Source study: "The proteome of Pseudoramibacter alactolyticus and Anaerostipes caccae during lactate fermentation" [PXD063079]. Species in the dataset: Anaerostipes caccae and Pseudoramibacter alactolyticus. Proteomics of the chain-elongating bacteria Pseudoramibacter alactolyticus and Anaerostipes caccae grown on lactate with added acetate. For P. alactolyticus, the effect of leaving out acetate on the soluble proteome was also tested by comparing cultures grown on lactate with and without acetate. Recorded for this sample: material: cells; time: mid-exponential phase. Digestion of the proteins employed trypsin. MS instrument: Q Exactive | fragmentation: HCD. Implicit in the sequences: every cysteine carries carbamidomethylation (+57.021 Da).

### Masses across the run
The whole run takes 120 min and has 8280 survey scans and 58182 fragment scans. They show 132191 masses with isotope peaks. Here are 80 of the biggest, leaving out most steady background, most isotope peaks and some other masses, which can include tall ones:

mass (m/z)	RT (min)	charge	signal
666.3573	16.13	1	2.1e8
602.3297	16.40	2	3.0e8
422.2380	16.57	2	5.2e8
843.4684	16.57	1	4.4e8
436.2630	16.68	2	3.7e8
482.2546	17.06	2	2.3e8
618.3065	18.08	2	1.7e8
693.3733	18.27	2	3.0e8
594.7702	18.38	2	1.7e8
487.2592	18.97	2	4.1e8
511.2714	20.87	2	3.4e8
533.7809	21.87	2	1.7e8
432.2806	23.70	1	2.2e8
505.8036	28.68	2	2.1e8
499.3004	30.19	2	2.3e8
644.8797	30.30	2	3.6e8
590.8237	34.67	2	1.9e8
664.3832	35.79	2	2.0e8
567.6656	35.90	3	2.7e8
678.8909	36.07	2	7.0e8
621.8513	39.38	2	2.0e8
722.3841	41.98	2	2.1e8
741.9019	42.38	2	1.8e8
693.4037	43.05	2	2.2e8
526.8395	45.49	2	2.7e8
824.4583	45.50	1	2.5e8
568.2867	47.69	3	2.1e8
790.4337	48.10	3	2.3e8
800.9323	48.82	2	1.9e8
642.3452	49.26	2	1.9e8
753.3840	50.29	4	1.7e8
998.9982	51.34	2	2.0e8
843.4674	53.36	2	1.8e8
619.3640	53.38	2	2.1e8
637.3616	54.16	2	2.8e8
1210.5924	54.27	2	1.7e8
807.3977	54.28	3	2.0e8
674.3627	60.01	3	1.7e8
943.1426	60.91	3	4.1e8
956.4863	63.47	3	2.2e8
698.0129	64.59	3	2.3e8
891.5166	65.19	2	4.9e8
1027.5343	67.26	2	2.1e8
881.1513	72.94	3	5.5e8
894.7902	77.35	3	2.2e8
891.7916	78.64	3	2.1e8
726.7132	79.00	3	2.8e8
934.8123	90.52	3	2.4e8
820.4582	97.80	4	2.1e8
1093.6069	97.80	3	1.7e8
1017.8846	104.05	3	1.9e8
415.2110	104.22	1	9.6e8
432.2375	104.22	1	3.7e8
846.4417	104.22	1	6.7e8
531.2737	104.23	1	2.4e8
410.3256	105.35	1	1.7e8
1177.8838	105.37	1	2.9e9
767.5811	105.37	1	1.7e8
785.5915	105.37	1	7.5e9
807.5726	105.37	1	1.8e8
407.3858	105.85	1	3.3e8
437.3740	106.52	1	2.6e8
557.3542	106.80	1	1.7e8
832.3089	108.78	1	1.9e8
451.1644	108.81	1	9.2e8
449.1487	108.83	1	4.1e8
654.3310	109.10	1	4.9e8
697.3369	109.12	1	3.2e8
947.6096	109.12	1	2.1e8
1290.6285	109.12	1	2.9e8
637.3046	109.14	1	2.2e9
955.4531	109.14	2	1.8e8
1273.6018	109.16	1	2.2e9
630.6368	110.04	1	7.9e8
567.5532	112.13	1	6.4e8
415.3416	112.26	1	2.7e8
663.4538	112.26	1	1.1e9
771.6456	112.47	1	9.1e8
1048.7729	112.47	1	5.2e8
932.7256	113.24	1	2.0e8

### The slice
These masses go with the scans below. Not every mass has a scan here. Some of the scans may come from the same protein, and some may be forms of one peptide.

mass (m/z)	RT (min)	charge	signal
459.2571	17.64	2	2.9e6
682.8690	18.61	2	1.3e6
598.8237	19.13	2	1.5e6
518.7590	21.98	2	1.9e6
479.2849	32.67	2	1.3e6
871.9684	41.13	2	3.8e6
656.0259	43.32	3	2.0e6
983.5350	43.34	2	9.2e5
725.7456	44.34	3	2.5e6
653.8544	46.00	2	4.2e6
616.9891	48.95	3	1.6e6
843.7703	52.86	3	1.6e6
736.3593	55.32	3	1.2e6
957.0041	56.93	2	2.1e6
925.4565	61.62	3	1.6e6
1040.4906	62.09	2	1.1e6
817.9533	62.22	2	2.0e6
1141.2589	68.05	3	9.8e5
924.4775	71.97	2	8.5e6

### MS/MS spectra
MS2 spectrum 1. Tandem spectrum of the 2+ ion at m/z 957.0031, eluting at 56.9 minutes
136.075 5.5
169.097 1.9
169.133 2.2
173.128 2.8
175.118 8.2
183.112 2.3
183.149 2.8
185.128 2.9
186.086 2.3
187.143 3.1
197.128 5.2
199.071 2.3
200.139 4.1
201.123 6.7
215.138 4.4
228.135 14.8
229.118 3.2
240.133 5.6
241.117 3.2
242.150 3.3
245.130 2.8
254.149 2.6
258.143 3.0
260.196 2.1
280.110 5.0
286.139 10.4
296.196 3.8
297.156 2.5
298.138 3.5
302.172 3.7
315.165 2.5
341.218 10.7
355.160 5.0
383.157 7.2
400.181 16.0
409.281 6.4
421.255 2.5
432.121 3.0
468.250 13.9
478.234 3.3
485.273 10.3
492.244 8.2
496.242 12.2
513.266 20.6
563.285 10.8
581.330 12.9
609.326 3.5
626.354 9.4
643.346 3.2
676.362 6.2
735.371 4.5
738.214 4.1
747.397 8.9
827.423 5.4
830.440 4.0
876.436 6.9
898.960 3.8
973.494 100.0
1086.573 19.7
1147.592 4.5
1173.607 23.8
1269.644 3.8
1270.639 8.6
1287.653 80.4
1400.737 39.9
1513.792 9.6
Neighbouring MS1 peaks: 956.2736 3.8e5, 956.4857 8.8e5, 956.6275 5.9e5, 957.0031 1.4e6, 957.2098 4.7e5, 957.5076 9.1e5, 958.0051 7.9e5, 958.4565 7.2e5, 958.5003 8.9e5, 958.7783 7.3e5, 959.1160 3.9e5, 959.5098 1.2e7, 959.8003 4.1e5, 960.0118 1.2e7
Candidates:
- GDLNLINSLPEALASTER | 99%
Annotation: {"y1+": 175.12, "y4+": 492.24, "y6+": 676.36, "y7+": 747.40, "y8+": 876.44, "y9+": 973.49, "y10+": 1086.57, "y11+": 1173.61, "y12+": 1287.65, "y13+": 1400.74, "b3+": 286.14, "b4+": 400.18, "b5+": 513.27, "b6+": 626.35, "b8+": 827.42, "y12-H2O+": 1269.64, "y12-NH3+": 1270.64, "b4-NH3+": 383.16, "b5-NH3+": 496.24, "b6-NH3+": 609.33, "a3+": 258.14, "a5+": 485.27, "int(SL-CO)": 173.13, "int(SL-H2O)": 183.11, "int(AL)": 185.13, "int(LN-CO)": 200.14, "int(SL)": 201.12, "int(LN)": 228.14, "int(DL)": 229.12, "int(INS-H2O)": 297.16, "int(PEA)": 298.14, "int(INS)": 315.17, "int(LNL)": 341.22}

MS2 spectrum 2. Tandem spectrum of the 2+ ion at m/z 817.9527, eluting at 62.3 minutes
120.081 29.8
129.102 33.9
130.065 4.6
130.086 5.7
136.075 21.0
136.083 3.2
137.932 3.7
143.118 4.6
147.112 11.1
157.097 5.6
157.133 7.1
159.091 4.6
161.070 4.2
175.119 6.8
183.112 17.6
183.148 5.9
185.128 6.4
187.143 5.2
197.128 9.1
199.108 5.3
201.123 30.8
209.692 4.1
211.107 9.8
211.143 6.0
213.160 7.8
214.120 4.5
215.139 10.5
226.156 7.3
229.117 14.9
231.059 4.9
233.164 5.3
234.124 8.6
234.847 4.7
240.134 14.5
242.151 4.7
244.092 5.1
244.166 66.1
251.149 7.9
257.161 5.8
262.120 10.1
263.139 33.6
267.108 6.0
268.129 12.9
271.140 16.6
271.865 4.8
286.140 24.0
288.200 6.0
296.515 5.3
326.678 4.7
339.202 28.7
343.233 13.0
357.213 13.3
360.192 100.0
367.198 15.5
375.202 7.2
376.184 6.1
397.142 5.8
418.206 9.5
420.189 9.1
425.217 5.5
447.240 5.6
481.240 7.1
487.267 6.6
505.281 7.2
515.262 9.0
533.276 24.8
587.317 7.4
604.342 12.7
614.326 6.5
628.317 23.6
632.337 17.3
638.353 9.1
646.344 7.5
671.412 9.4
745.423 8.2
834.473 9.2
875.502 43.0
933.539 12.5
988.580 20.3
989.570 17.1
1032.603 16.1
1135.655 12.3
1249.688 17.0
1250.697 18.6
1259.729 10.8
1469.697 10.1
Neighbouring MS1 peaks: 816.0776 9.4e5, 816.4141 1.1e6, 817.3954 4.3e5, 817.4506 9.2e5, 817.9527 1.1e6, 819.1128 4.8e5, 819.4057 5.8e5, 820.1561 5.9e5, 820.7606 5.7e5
Candidates:
- EVGVNFIGGFSALVPK via the M+1 peak | 99%
Annotation: {"y1+": 147.11, "y2+": 244.17, "y3+": 343.23, "y9+": 875.50, "y10+": 988.58, "y11+": 1135.66, "y12+": 1249.69, "b2+": 229.12, "b3+": 286.14, "y1-H2O+": 129.10, "y1-NH3+": 130.09, "y2-H2O+": 226.16, "b2-H2O+": 211.11, "b3-H2O+": 268.13, "b4-H2O+": 367.20, "b5-H2O+": 481.24, "b6-H2O+": 628.32, "a2+": 201.12, "int(GGF)": 262.12, "int(GVN)": 271.14, "int(NFI)": 375.20, "int(GVNF)": 418.21, "immonium F": 120.08, "y12+ isotope": 1250.70}

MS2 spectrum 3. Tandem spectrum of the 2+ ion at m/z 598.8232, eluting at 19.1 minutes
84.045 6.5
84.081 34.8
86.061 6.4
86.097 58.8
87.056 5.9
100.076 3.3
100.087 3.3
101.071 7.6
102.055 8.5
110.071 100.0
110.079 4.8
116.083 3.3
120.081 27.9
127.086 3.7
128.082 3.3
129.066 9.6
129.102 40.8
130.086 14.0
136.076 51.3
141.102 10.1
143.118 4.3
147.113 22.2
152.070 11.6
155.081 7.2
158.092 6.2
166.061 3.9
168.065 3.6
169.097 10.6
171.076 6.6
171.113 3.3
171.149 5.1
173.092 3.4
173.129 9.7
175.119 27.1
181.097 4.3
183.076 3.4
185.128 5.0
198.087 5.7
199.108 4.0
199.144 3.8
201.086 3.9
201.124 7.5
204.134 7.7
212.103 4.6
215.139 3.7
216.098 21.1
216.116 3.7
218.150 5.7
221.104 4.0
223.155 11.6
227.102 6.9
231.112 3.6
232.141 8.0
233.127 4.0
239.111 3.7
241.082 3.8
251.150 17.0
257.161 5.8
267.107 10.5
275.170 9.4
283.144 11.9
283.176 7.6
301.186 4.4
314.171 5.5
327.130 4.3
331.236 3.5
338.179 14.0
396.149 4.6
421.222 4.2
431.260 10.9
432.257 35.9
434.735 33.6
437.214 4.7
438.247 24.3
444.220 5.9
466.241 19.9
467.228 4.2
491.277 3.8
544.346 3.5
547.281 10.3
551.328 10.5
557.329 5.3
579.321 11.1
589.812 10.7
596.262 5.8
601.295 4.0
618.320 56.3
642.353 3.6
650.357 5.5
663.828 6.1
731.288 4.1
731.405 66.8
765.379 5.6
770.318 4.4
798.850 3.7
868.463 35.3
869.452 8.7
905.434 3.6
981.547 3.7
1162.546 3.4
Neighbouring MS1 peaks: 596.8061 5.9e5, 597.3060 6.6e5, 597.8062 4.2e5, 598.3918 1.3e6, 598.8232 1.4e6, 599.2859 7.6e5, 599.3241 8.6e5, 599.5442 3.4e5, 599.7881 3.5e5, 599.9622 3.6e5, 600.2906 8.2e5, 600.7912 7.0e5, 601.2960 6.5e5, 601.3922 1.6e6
Candidates:
- AGSLHLADASVR | 99%
Annotation: {"y1+": 175.12, "y4+": 432.26, "y5+": 547.28, "y6+": 618.32, "y7+": 731.41, "y8+": 868.46, "y8++": 434.74, "y9+": 981.55, "y9++": 491.28, "b2+": 129.07, "b3+": 216.10, "b5+": 466.24, "b6+": 579.32, "b7+": 650.36, "y1-NH3+": 158.09, "y2-NH3+": 257.16, "y6-NH3+": 601.30, "b3-H2O+": 198.09, "a2+": 101.07, "a5+": 438.25, "a6+": 551.33, "precursor-H2O++": 589.81, "int(SL-CO)": 173.13, "int(LA)": 185.13, "int(SL)": 201.12, "int(LH-CO)": 223.16, "int(LH)": 251.15, "int(SLH)": 338.18, "int(HLAD)": 437.21, "immonium L/I": 86.10, "immonium H": 110.07}

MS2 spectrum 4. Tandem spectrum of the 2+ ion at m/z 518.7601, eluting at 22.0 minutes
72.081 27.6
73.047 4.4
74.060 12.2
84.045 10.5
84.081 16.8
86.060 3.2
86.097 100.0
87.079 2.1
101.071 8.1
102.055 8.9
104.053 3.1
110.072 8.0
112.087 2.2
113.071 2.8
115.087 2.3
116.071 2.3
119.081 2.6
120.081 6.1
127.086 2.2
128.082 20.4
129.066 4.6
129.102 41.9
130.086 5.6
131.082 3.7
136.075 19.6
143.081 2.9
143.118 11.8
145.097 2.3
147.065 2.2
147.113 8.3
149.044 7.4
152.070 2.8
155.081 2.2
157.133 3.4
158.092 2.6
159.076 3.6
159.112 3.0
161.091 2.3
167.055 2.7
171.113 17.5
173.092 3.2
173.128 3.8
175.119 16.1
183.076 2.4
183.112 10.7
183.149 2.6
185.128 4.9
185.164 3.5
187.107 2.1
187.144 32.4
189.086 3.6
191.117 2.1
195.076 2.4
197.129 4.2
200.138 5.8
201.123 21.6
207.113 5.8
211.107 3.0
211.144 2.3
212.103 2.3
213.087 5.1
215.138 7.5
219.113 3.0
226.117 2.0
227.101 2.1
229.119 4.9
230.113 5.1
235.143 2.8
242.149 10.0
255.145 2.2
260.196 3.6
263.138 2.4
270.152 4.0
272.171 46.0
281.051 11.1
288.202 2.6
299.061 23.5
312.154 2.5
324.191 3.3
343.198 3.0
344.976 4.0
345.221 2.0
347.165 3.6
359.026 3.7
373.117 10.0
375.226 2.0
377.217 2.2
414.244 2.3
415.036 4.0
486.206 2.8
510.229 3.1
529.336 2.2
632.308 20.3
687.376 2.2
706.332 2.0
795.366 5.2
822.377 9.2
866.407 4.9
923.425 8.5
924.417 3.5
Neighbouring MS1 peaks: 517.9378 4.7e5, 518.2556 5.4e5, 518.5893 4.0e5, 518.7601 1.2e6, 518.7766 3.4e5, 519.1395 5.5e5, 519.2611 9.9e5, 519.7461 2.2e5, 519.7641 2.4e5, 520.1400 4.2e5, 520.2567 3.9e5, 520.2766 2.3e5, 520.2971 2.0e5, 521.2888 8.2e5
Candidates:
- LGAYPCDLK | 99%
Annotation: {"y1+": 147.11, "y2+": 260.20, "y3+": 375.23, "y5+": 632.31, "y6+": 795.37, "y7+": 866.41, "y8+": 923.43, "b2+": 171.11, "b3+": 242.15, "y1-H2O+": 129.10, "y1-NH3+": 130.09, "a2+": 143.12, "int(PCD)": 373.12, "immonium K-NH3": 84.08, "immonium L/I": 86.10, "immonium Y": 136.08}

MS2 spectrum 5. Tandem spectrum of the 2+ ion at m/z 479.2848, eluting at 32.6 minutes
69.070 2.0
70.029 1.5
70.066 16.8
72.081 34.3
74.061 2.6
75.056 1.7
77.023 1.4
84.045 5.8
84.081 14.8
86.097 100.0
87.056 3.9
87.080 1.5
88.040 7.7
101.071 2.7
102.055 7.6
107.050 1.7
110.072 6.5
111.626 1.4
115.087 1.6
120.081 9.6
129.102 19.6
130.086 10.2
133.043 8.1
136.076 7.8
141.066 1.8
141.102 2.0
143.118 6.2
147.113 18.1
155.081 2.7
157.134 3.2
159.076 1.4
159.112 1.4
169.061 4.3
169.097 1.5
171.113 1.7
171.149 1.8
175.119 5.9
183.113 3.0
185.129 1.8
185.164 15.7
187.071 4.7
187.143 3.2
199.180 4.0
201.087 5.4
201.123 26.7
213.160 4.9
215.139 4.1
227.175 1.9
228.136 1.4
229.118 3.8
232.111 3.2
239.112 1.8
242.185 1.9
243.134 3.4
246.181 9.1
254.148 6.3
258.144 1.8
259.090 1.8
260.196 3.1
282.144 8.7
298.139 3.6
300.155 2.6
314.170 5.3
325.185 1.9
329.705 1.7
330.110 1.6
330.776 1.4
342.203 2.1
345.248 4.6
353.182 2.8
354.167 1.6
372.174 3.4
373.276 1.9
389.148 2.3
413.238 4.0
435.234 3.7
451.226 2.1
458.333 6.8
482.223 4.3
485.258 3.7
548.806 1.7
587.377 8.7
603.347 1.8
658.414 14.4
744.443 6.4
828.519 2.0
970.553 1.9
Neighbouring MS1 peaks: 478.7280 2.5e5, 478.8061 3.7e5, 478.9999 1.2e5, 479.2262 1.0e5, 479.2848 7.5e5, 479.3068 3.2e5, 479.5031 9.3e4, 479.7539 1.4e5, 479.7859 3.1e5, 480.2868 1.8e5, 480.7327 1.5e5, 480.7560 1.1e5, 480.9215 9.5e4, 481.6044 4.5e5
Candidates:
- EGLAELVVK | 99%
Annotation: {"y1+": 147.11, "y2+": 246.18, "y3+": 345.25, "y4+": 458.33, "y5+": 587.38, "y6+": 658.41, "y6++": 329.71, "y8+": 828.52, "b2+": 187.07, "b3+": 300.16, "y1-H2O+": 129.10, "y1-NH3+": 130.09, "b2-H2O+": 169.06, "b3-H2O+": 282.14, "b4-H2O+": 353.18, "b5-H2O+": 482.22, "a1+": 102.06, "a2+": 159.08, "int(GL-CO)": 143.12, "int(LA-CO)": 157.13, "int(GL)": 171.11, "int(LA)": 185.13, "int(LV-CO)": 185.16, "int(AE)": 201.09, "int(LV)": 213.16, "int(EL-CO)": 215.14, "int(EL)": 243.13, "int(LAE)": 314.17, "int(ELV)": 342.20, "int(AELV)": 413.24, "immonium V": 72.08, "immonium E-H2O": 84.05, "immonium K-NH3": 84.08, "immonium L/I": 86.10}

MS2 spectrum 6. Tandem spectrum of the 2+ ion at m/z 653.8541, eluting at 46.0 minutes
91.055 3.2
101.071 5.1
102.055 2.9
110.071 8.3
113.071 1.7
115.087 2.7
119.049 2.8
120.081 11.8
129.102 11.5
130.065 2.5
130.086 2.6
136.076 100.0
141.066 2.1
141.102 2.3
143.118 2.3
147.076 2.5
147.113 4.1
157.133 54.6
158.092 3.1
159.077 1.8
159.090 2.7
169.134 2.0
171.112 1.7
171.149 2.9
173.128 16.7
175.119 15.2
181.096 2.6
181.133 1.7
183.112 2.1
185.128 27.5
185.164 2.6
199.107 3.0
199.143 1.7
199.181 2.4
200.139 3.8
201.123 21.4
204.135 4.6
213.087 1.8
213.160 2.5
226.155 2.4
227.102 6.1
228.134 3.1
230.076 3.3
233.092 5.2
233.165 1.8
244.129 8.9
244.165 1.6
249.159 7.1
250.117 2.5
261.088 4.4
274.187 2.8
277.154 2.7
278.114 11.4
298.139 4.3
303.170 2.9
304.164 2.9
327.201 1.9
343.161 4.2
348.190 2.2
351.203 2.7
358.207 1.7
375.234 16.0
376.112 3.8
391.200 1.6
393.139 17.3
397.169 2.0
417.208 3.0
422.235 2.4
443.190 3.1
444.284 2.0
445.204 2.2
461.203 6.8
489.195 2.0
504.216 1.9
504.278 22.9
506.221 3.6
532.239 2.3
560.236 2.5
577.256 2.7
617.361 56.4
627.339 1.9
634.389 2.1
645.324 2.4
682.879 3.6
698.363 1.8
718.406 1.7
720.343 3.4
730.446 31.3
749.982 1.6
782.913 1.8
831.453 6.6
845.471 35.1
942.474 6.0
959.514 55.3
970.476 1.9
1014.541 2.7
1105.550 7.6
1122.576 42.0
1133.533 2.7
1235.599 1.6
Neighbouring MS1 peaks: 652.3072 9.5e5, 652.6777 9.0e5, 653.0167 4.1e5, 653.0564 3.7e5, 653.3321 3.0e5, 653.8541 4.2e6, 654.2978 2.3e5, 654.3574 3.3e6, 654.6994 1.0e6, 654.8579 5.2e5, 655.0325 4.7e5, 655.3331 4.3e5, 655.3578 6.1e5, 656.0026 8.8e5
Candidates:
- ALYNDILETVR | 99%
Annotation: {"y1+": 175.12, "y2+": 274.19, "y3+": 375.23, "y4+": 504.28, "y5+": 617.36, "y6+": 730.45, "y7+": 845.47, "y8+": 959.51, "y9+": 1122.58, "b2+": 185.13, "b3+": 348.19, "b5+": 577.26, "y1-NH3+": 158.09, "y3-NH3+": 358.21, "y9-NH3+": 1105.55, "b4-NH3+": 445.20, "b5-NH3+": 560.24, "a2+": 157.13, "int(TV-CO)": 173.13, "int(TV-H2O)": 183.11, "int(TV)": 201.12, "int(ND)": 230.08, "int(LY-CO)": 249.16, "int(YN-CO)": 250.12, "int(LY)": 277.15, "int(YN)": 278.11, "int(NDI)": 343.16, "int(LYN)": 391.20, "int(YND)": 393.14, "int(LYND)": 506.22, "immonium E": 102.06, "immonium Y": 136.08}

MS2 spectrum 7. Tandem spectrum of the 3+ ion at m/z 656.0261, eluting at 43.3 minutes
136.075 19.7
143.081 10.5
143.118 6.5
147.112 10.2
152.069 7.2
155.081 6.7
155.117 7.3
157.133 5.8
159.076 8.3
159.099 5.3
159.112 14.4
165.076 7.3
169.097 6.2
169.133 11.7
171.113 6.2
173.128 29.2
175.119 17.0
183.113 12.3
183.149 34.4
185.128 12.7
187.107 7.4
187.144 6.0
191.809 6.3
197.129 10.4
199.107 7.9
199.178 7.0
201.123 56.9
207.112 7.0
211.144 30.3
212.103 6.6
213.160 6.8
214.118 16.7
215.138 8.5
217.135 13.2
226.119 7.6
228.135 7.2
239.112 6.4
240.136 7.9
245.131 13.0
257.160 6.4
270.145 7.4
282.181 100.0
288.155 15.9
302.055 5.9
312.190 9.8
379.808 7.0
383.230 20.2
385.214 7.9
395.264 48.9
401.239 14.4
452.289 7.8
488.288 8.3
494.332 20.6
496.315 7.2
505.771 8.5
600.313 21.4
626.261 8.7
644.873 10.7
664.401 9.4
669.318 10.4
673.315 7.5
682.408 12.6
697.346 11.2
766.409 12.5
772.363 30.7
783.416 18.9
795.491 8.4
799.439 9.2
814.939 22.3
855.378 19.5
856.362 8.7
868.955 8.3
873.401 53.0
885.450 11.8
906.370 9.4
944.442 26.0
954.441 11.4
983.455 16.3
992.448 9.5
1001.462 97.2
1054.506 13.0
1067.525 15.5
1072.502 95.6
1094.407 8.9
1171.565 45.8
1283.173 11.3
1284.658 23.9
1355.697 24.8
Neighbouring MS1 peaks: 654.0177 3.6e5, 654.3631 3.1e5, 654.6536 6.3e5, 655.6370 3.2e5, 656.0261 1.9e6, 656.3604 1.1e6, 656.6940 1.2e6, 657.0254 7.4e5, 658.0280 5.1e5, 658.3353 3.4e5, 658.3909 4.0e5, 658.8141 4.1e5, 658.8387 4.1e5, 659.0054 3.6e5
Candidates:
- LSVTPIALVAGATGDTNHTK | 99%
Annotation: {"y1+": 147.11, "y3+": 385.21, "y5+": 600.31, "y7+": 772.36, "y8+": 873.40, "y9+": 944.44, "y10+": 1001.46, "y11+": 1072.50, "y12+": 1171.57, "y13+": 1284.66, "y14+": 1355.70, "y16++": 783.42, "b2+": 201.12, "b4+": 401.24, "b7+": 682.41, "b8+": 795.49, "y10-H2O+": 983.46, "y11-H2O+": 1054.51, "b2-H2O+": 183.11, "b3-H2O+": 282.18, "b4-H2O+": 383.23, "b7-H2O+": 664.40, "a2+": 173.13, "int(VA-CO)": 143.12, "int(IA-CO)": 157.13, "int(TG)": 159.08, "int(SV-CO)": 159.11, "int(SV-H2O)": 169.10, "int(VA)": 171.11, "int(PI-CO)": 183.15, "int(IA)": 185.13, "int(SV)": 187.11, "int(TP)": 199.11, "int(PI)": 211.14, "int(LV)": 213.16, "int(VAG)": 228.14, "int(HT)": 239.11, "int(SVT-H2O)": 270.15, "int(SVT)": 288.16, "int(TPI)": 312.19, "int(PIAL)": 395.26, "int(PIALV)": 494.33}

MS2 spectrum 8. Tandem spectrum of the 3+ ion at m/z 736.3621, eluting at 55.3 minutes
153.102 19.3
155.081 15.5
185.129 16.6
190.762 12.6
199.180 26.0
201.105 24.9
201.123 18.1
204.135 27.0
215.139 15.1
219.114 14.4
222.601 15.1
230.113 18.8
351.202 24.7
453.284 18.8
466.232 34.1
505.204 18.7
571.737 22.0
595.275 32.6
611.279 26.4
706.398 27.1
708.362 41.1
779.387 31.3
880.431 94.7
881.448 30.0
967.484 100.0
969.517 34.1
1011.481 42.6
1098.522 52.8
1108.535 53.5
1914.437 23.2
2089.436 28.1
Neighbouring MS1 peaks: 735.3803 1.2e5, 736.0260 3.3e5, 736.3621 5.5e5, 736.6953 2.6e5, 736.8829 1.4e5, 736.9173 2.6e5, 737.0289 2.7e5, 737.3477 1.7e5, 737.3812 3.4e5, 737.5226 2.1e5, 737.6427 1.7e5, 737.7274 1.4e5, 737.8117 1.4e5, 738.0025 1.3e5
Candidates:
- KLAYTQFDMPMTAIEDFGK via the M+1 peak | 99%
Annotation: {"y2+": 204.14, "y3+": 351.20, "y4+": 466.23, "y5+": 595.28, "y6+": 708.36, "y7+": 779.39, "y8+": 880.43, "y9+": 1011.48, "y10+": 1108.54, "b8+": 967.48, "b9+": 1098.52, "y11-H2O++": 611.28, "int(LA)": 185.13, "int(TQ)": 230.11}

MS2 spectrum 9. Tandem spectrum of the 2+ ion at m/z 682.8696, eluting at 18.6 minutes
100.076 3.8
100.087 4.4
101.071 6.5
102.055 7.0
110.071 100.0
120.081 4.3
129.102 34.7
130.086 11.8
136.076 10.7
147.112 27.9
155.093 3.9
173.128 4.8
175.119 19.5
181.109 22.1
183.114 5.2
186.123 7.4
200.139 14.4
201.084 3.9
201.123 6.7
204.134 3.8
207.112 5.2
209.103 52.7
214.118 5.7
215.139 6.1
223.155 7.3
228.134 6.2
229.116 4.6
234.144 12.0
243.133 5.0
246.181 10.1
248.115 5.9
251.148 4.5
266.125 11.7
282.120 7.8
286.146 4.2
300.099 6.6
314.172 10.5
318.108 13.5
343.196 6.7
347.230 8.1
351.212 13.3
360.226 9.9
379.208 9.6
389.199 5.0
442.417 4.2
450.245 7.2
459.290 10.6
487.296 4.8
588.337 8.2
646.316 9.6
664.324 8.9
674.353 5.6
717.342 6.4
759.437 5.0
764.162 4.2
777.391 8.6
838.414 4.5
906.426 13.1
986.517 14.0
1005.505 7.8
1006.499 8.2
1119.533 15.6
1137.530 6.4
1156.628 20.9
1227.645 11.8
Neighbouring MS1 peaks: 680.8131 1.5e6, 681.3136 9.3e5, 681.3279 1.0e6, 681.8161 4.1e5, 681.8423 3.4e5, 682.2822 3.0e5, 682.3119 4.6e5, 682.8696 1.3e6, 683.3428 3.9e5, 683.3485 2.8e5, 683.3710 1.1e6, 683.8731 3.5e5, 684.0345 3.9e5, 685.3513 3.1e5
Candidates:
- HAGIANNVEVNVK | 99%
Annotation: {"y1+": 147.11, "y2+": 246.18, "y3+": 360.23, "y4+": 459.29, "y5+": 588.34, "y9+": 986.52, "y11+": 1156.63, "y12+": 1227.65, "b2+": 209.10, "b3+": 266.13, "b4+": 379.21, "b5+": 450.25, "b8+": 777.39, "b8++": 389.20, "b9+": 906.43, "b10+": 1005.51, "b11+": 1119.53, "y1-H2O+": 129.10, "y1-NH3+": 130.09, "y3-NH3+": 343.20, "b3-H2O+": 248.12, "a2+": 181.11, "a4+": 351.21, "precursor-NH3++": 674.35, "int(NV-CO)": 186.12, "int(VE-CO)": 201.12, "int(NV)": 214.12, "int(VE)": 229.12, "immonium E": 102.06, "immonium H": 110.07}

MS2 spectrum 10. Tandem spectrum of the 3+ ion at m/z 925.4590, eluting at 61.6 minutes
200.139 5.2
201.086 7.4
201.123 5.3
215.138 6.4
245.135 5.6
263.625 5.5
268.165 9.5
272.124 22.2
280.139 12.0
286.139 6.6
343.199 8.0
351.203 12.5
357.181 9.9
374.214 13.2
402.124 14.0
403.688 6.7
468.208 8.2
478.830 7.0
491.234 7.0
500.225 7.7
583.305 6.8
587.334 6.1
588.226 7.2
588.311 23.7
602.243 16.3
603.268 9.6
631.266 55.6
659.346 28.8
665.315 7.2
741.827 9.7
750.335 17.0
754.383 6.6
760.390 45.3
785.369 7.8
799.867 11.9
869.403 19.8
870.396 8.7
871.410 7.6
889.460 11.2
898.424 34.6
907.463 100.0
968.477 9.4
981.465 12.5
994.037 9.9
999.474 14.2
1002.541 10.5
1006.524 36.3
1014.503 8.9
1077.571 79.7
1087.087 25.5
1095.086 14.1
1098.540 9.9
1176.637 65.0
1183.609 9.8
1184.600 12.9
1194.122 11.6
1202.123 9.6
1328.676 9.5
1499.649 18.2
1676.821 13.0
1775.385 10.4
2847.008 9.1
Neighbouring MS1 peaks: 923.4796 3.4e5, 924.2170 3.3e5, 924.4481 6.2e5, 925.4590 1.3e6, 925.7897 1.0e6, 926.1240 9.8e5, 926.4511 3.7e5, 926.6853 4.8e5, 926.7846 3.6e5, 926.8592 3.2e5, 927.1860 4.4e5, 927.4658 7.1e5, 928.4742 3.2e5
Candidates:
- AHAYGMPGITVDGNDVVAVFTAVDQAR | 99%
Annotation: {"y3+": 374.21, "y5+": 588.31, "y6+": 659.35, "y7+": 760.39, "y8+": 907.46, "y9+": 1006.52, "y10+": 1077.57, "y11+": 1176.64, "y16+": 1676.82, "b3+": 280.14, "b5+": 500.23, "b6+": 631.27, "b9+": 898.42, "b10+": 999.47, "b11+": 1098.54, "b15+": 1499.65, "b15++": 750.34, "b16++": 799.87, "y8-H2O+": 889.46, "b10-H2O+": 981.47, "b10-H2O++": 491.23, "b15-NH3++": 741.83, "a6+": 603.27, "int(TV)": 201.12, "int(IT)": 215.14, "int(PGI)": 268.17, "int(VDG)": 272.12, "int(AVD)": 286.14, "int(DGND)": 402.12, "int(PGITVD)": 583.31}

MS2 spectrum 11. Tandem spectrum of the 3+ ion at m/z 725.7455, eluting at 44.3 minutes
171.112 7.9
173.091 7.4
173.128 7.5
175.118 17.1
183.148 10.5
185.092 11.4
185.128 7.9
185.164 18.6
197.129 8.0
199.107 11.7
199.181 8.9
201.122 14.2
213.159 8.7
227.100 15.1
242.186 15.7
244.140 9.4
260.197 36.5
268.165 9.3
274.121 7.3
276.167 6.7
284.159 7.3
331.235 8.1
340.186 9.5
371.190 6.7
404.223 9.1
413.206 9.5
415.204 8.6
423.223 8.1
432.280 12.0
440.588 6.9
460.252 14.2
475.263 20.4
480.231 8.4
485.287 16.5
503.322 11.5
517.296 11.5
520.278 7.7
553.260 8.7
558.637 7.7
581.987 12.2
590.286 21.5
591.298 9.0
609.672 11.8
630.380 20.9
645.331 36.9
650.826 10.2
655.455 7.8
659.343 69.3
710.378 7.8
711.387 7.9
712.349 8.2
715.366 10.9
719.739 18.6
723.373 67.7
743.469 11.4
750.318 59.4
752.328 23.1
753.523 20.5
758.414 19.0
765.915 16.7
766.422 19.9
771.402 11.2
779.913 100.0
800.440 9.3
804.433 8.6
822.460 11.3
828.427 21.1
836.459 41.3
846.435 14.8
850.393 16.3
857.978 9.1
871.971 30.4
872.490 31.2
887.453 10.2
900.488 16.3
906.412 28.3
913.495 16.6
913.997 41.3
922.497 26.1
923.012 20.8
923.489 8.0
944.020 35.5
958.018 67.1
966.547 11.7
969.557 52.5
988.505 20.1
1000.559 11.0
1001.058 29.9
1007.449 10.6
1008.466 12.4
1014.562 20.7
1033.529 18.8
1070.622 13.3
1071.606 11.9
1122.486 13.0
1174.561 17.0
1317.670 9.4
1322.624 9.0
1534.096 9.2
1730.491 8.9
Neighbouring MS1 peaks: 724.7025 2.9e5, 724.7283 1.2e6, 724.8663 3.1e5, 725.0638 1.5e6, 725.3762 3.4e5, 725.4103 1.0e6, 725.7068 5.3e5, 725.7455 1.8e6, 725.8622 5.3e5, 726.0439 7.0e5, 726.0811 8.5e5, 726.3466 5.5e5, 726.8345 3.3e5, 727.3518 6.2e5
Candidates:
- SRPNRPHPLFDQLIATALK via the M+1 peak | 99%
Annotation: {"y2+": 260.20, "y3+": 331.24, "y4+": 432.28, "y5+": 503.32, "b2+": 244.14, "b7++": 423.22, "b11+": 1317.67, "b11++": 659.34, "b12++": 723.37, "b13++": 779.91, "b14++": 836.46, "b15++": 871.97, "b16++": 922.50, "b17++": 958.02, "b18++": 1014.56, "y2-H2O+": 242.19, "b7-NH3+": 828.43, "b11-NH3++": 650.83, "b13-NH3++": 771.40, "b16-H2O++": 913.50, "b16-NH3++": 914.00, "precursor-NH3+++": 719.74}

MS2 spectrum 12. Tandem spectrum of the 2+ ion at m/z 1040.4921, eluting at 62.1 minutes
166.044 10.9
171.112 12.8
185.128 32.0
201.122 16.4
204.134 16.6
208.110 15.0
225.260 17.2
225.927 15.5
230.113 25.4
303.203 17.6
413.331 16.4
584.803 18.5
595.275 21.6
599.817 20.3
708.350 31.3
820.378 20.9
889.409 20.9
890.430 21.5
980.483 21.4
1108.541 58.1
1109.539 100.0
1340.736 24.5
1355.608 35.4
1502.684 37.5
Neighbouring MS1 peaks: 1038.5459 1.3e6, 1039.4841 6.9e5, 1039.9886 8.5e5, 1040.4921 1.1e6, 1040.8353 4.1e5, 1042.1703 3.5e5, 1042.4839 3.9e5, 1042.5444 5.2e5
Candidates:
- LAYTQFDMPMTAIEDFGK via the M+2 peak | 90%
Annotation: {"y2+": 204.13, "y5+": 595.28, "y6+": 708.35, "y10+": 1108.54, "b2+": 185.13, "y10+ isotope": 1109.54}

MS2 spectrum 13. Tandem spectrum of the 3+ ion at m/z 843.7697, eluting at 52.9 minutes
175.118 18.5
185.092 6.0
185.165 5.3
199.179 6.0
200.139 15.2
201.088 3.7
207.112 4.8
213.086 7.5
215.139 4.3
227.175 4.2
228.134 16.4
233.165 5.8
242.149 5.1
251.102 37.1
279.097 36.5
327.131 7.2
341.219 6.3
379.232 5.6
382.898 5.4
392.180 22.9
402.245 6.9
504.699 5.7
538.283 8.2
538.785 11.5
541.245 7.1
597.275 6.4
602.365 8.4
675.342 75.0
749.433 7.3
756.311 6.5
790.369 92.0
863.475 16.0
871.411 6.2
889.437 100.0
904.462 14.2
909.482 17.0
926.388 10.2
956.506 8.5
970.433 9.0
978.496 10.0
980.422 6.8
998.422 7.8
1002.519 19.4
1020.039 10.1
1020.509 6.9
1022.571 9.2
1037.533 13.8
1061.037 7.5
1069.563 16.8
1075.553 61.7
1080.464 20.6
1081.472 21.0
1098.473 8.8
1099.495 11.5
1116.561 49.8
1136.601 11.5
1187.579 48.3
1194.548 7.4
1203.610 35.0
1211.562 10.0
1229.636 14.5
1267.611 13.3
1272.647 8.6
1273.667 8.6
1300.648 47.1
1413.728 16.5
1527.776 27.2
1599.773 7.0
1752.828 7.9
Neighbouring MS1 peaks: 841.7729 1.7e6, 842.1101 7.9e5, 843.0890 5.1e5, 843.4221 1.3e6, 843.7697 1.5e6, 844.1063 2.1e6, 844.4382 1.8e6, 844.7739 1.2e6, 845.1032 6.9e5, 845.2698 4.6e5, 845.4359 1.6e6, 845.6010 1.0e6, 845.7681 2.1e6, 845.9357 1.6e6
Candidates:
- DYIVQERPDAIINIVDGSNLER | 99%
Annotation: {"y1+": 175.12, "y6+": 675.34, "y7+": 790.37, "y8+": 889.44, "y9+": 1002.52, "y10+": 1116.56, "y11+": 1229.64, "y18++": 1020.04, "y19++": 1069.56, "b2+": 279.10, "b3+": 392.18, "b7+": 904.46, "b10+": 1187.58, "b11+": 1300.65, "b12+": 1413.73, "b13+": 1527.78, "b17++": 956.51, "y19-NH3++": 1061.04, "b9-NH3+": 1099.50, "a2+": 251.10, "int(PD-CO)": 185.09, "int(II-CO)": 199.18, "int(VQ-CO)": 200.14, "int(PD)": 213.09, "int(II)": 227.18, "int(VQ)": 228.13, "int(IVQ)": 341.22}

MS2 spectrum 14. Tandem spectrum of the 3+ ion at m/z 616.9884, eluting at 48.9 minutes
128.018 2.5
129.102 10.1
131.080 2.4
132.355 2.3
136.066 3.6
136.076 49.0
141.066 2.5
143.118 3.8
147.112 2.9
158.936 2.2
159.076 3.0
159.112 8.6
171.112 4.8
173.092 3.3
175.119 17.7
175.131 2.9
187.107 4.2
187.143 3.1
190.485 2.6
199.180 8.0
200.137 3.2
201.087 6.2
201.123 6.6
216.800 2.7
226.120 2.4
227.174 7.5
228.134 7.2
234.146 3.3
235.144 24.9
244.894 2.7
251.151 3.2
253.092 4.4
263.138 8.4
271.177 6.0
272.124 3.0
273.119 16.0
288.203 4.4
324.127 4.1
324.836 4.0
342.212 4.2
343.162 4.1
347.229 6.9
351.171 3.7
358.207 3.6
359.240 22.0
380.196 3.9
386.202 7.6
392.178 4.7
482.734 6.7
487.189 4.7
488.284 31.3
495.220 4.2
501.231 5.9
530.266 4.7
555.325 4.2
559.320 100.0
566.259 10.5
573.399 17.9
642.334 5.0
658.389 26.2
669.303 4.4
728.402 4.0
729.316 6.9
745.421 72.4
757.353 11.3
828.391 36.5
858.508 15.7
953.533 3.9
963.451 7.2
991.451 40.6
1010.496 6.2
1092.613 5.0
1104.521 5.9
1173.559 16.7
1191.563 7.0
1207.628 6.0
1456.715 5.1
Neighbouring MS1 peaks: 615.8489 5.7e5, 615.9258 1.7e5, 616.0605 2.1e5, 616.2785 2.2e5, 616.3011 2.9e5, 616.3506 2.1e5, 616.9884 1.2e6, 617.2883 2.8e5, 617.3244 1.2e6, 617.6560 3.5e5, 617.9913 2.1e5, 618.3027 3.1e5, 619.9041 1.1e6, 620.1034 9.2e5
Candidates:
- YVELHDAYLSVAEALR | 99%
Annotation: {"y1+": 175.12, "y2+": 288.20, "y3+": 359.24, "y4+": 488.28, "y5+": 559.32, "y6+": 658.39, "y7+": 745.42, "y8+": 858.51, "y10+": 1092.61, "y11+": 1207.63, "b2+": 263.14, "b3+": 392.18, "b6+": 757.35, "b7+": 828.39, "b8+": 991.45, "b10+": 1191.56, "y2-NH3+": 271.18, "y3-NH3+": 342.21, "y7-NH3+": 728.40, "b10-H2O+": 1173.56, "a2+": 235.14, "a8+": 963.45, "int(VA-CO)": 143.12, "int(SV-CO)": 159.11, "int(VA)": 171.11, "int(AE-CO)": 173.09, "int(SV)": 187.11, "int(AE)": 201.09, "int(LS)": 201.12, "int(LH)": 251.15, "int(HD)": 253.09, "int(AEA)": 272.12, "int(ELH)": 380.20, "int(ELHD)": 495.22, "immonium Y": 136.08}

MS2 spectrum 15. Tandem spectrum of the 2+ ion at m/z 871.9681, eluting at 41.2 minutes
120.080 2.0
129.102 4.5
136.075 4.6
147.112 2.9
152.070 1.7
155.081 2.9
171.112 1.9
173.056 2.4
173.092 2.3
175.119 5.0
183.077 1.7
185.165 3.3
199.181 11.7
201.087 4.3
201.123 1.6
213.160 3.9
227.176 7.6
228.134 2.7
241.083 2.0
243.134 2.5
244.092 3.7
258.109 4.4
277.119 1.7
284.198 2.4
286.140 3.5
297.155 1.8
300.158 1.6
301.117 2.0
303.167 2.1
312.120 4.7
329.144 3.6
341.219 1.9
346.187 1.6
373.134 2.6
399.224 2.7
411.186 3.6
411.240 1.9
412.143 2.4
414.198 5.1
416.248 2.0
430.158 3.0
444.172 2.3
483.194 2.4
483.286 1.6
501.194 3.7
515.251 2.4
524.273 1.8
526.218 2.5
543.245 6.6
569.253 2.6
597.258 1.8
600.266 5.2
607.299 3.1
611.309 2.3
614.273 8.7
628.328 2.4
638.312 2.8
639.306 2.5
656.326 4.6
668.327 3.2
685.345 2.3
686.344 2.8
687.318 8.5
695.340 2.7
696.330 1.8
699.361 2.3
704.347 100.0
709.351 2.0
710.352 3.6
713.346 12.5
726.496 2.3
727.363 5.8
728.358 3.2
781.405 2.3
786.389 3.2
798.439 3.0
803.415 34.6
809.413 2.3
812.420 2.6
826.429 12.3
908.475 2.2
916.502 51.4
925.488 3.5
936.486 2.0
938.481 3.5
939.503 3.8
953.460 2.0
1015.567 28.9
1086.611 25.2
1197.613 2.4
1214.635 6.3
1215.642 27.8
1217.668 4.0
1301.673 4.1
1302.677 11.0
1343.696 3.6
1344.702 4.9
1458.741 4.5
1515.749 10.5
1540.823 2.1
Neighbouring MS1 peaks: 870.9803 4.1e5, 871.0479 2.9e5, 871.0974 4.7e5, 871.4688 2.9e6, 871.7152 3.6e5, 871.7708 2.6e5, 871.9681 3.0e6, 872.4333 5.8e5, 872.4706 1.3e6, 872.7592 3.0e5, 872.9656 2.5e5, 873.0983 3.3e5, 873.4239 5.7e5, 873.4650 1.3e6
Candidates:
- ILGDQEAVIVPGGFGNR via the M+1 peak | 99%
Annotation: {"y1+": 175.12, "y3+": 346.19, "y6+": 607.30, "y7+": 704.35, "y8+": 803.42, "y9+": 916.50, "y10+": 1015.57, "y11+": 1086.61, "y12+": 1215.64, "y13+": 1343.70, "y14+": 1458.74, "y15+": 1515.75, "b2+": 227.18, "b3+": 284.20, "b4+": 399.22, "b6+": 656.33, "b7+": 727.36, "b8+": 826.43, "b9+": 939.50, "y7-NH3+": 687.32, "y8-NH3+": 786.39, "b6-H2O+": 638.31, "b6-NH3+": 639.31, "b7-H2O+": 709.35, "b8-NH3+": 809.41, "a2+": 199.18, "a6+": 628.33, "a8+": 798.44, "int(PG)": 155.08, "int(LG)": 171.11, "int(GD)": 173.06, "int(EA-CO)": 173.09, "int(EA-H2O)": 183.08, "int(VI-CO)": 185.17, "int(EA)": 201.09, "int(VI)": 213.16, "int(DQ)": 244.09, "int(QE)": 258.11, "int(LGD)": 286.14, "int(EAV)": 300.16, "int(GDQ)": 301.12, "int(QEA)": 329.14, "int(DQE)": 373.13, "int(LGDQ)": 414.20, "int(GDQE)": 430.16, "int(DQEA)": 444.17, "immonium F": 120.08, "b7-H2O+ isotope": 710.35, "y13+ isotope": 1344.70}

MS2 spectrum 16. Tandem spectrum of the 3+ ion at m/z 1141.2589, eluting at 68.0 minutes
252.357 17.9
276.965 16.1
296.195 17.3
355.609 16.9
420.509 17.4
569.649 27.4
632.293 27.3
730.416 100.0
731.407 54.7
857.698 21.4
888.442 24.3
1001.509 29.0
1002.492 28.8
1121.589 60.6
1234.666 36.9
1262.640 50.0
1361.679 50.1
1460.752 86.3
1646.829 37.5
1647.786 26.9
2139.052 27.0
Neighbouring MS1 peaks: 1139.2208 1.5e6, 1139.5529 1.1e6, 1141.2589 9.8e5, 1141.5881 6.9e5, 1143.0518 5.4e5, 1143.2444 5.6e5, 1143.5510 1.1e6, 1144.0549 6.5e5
Candidates:
- ISLFCNVDKNAVVSNLDAPELYEVPLMLEK via the M+1 peak | 55%
Annotation: {"y6+": 730.42, "y9+": 1121.59, "y10+": 1234.67, "y14+": 1646.83, "b12+": 1361.68, "b13+": 1460.75, "b3-H2O+": 296.20, "int(PELYE)": 632.29}

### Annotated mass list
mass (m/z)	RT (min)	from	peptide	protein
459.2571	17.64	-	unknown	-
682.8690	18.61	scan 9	HAGIANNVEVNVK	pyrG
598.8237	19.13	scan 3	AGSLHLADASVR	Dehydrogenase E1 component (E6MDH8)
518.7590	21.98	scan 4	LGAYPCDLK	pyrG
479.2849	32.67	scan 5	EGLAELVVK	pyrG
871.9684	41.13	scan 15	ILGDQEAVIVPGGFGNR via the M+1 peak	pyrG
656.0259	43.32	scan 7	LSVTPIALVAGATGDTNHTK	UPF0210 protein HMP0721_0436 (E6MEK3)
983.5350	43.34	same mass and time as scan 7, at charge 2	LSVTPIALVAGATGDTNHTK	UPF0210 protein HMP0721_0436 (E6MEK3)
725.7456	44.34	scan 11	SRPNRPHPLFDQLIATALK via the M+1 peak	pyrG
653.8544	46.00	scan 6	ALYNDILETVR	UPF0210 protein HMP0721_0436 (E6MEK3)
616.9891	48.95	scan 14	YVELHDAYLSVAEALR	pyrG
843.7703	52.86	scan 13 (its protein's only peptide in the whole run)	DYIVQERPDAIINIVDGSNLER	feoB (rests on one peptide)
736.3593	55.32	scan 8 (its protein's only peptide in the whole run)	KLAYTQFDMPMTAIEDFGK via the M+1 peak	GroES-like protein (E6MGJ8) (rests on one peptide)
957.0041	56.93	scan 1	GDLNLINSLPEALASTER	UPF0210 protein HMP0721_0436 (E6MEK3)
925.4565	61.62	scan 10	AHAYGMPGITVDGNDVVAVFTAVDQAR	Dehydrogenase E1 component (E6MDH8)
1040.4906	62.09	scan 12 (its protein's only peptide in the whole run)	LAYTQFDMPMTAIEDFGK via the M+2 peak	GroES-like protein (E6MGJ8) (rests on one peptide)
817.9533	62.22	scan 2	EVGVNFIGGFSALVPK via the M+1 peak	UPF0210 protein HMP0721_0436 (E6MEK3)
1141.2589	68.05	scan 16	ISLFCNVDKNAVVSNLDAPELYEVPLMLEK via the M+1 peak (uncertain)	pyrG, if the peptide is right
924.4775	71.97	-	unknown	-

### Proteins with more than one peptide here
- Scans 1, 2, 6 and 7: 4 peptides of UPF0210 protein HMP0721_0436 (HMP0721_0436, E6MEK3). These scans cover residues 2-12, 76-95, 106-121 and 126-143 of its 452 residues.
- Scans 3 and 10: 2 peptides of Dehydrogenase E1 component (HMP0721_0060, E6MDH8). These scans cover residues 102-113 and 200-226 of its 324 residues.
- Scans 4, 5, 9, 11, 14 and 15: 6 peptides of CTP synthase (pyrG, E6MJ28). These scans cover residues 257-265, 301-329, 344-360, 435-443 and 514-532 of its 534 residues. Scan 16 may belong here too.
- Scans 8 and 12: 2 peptides of GroES-like protein (HMP0721_1131, E6MGJ8). These scans cover residues 367-385 of its 428 residues.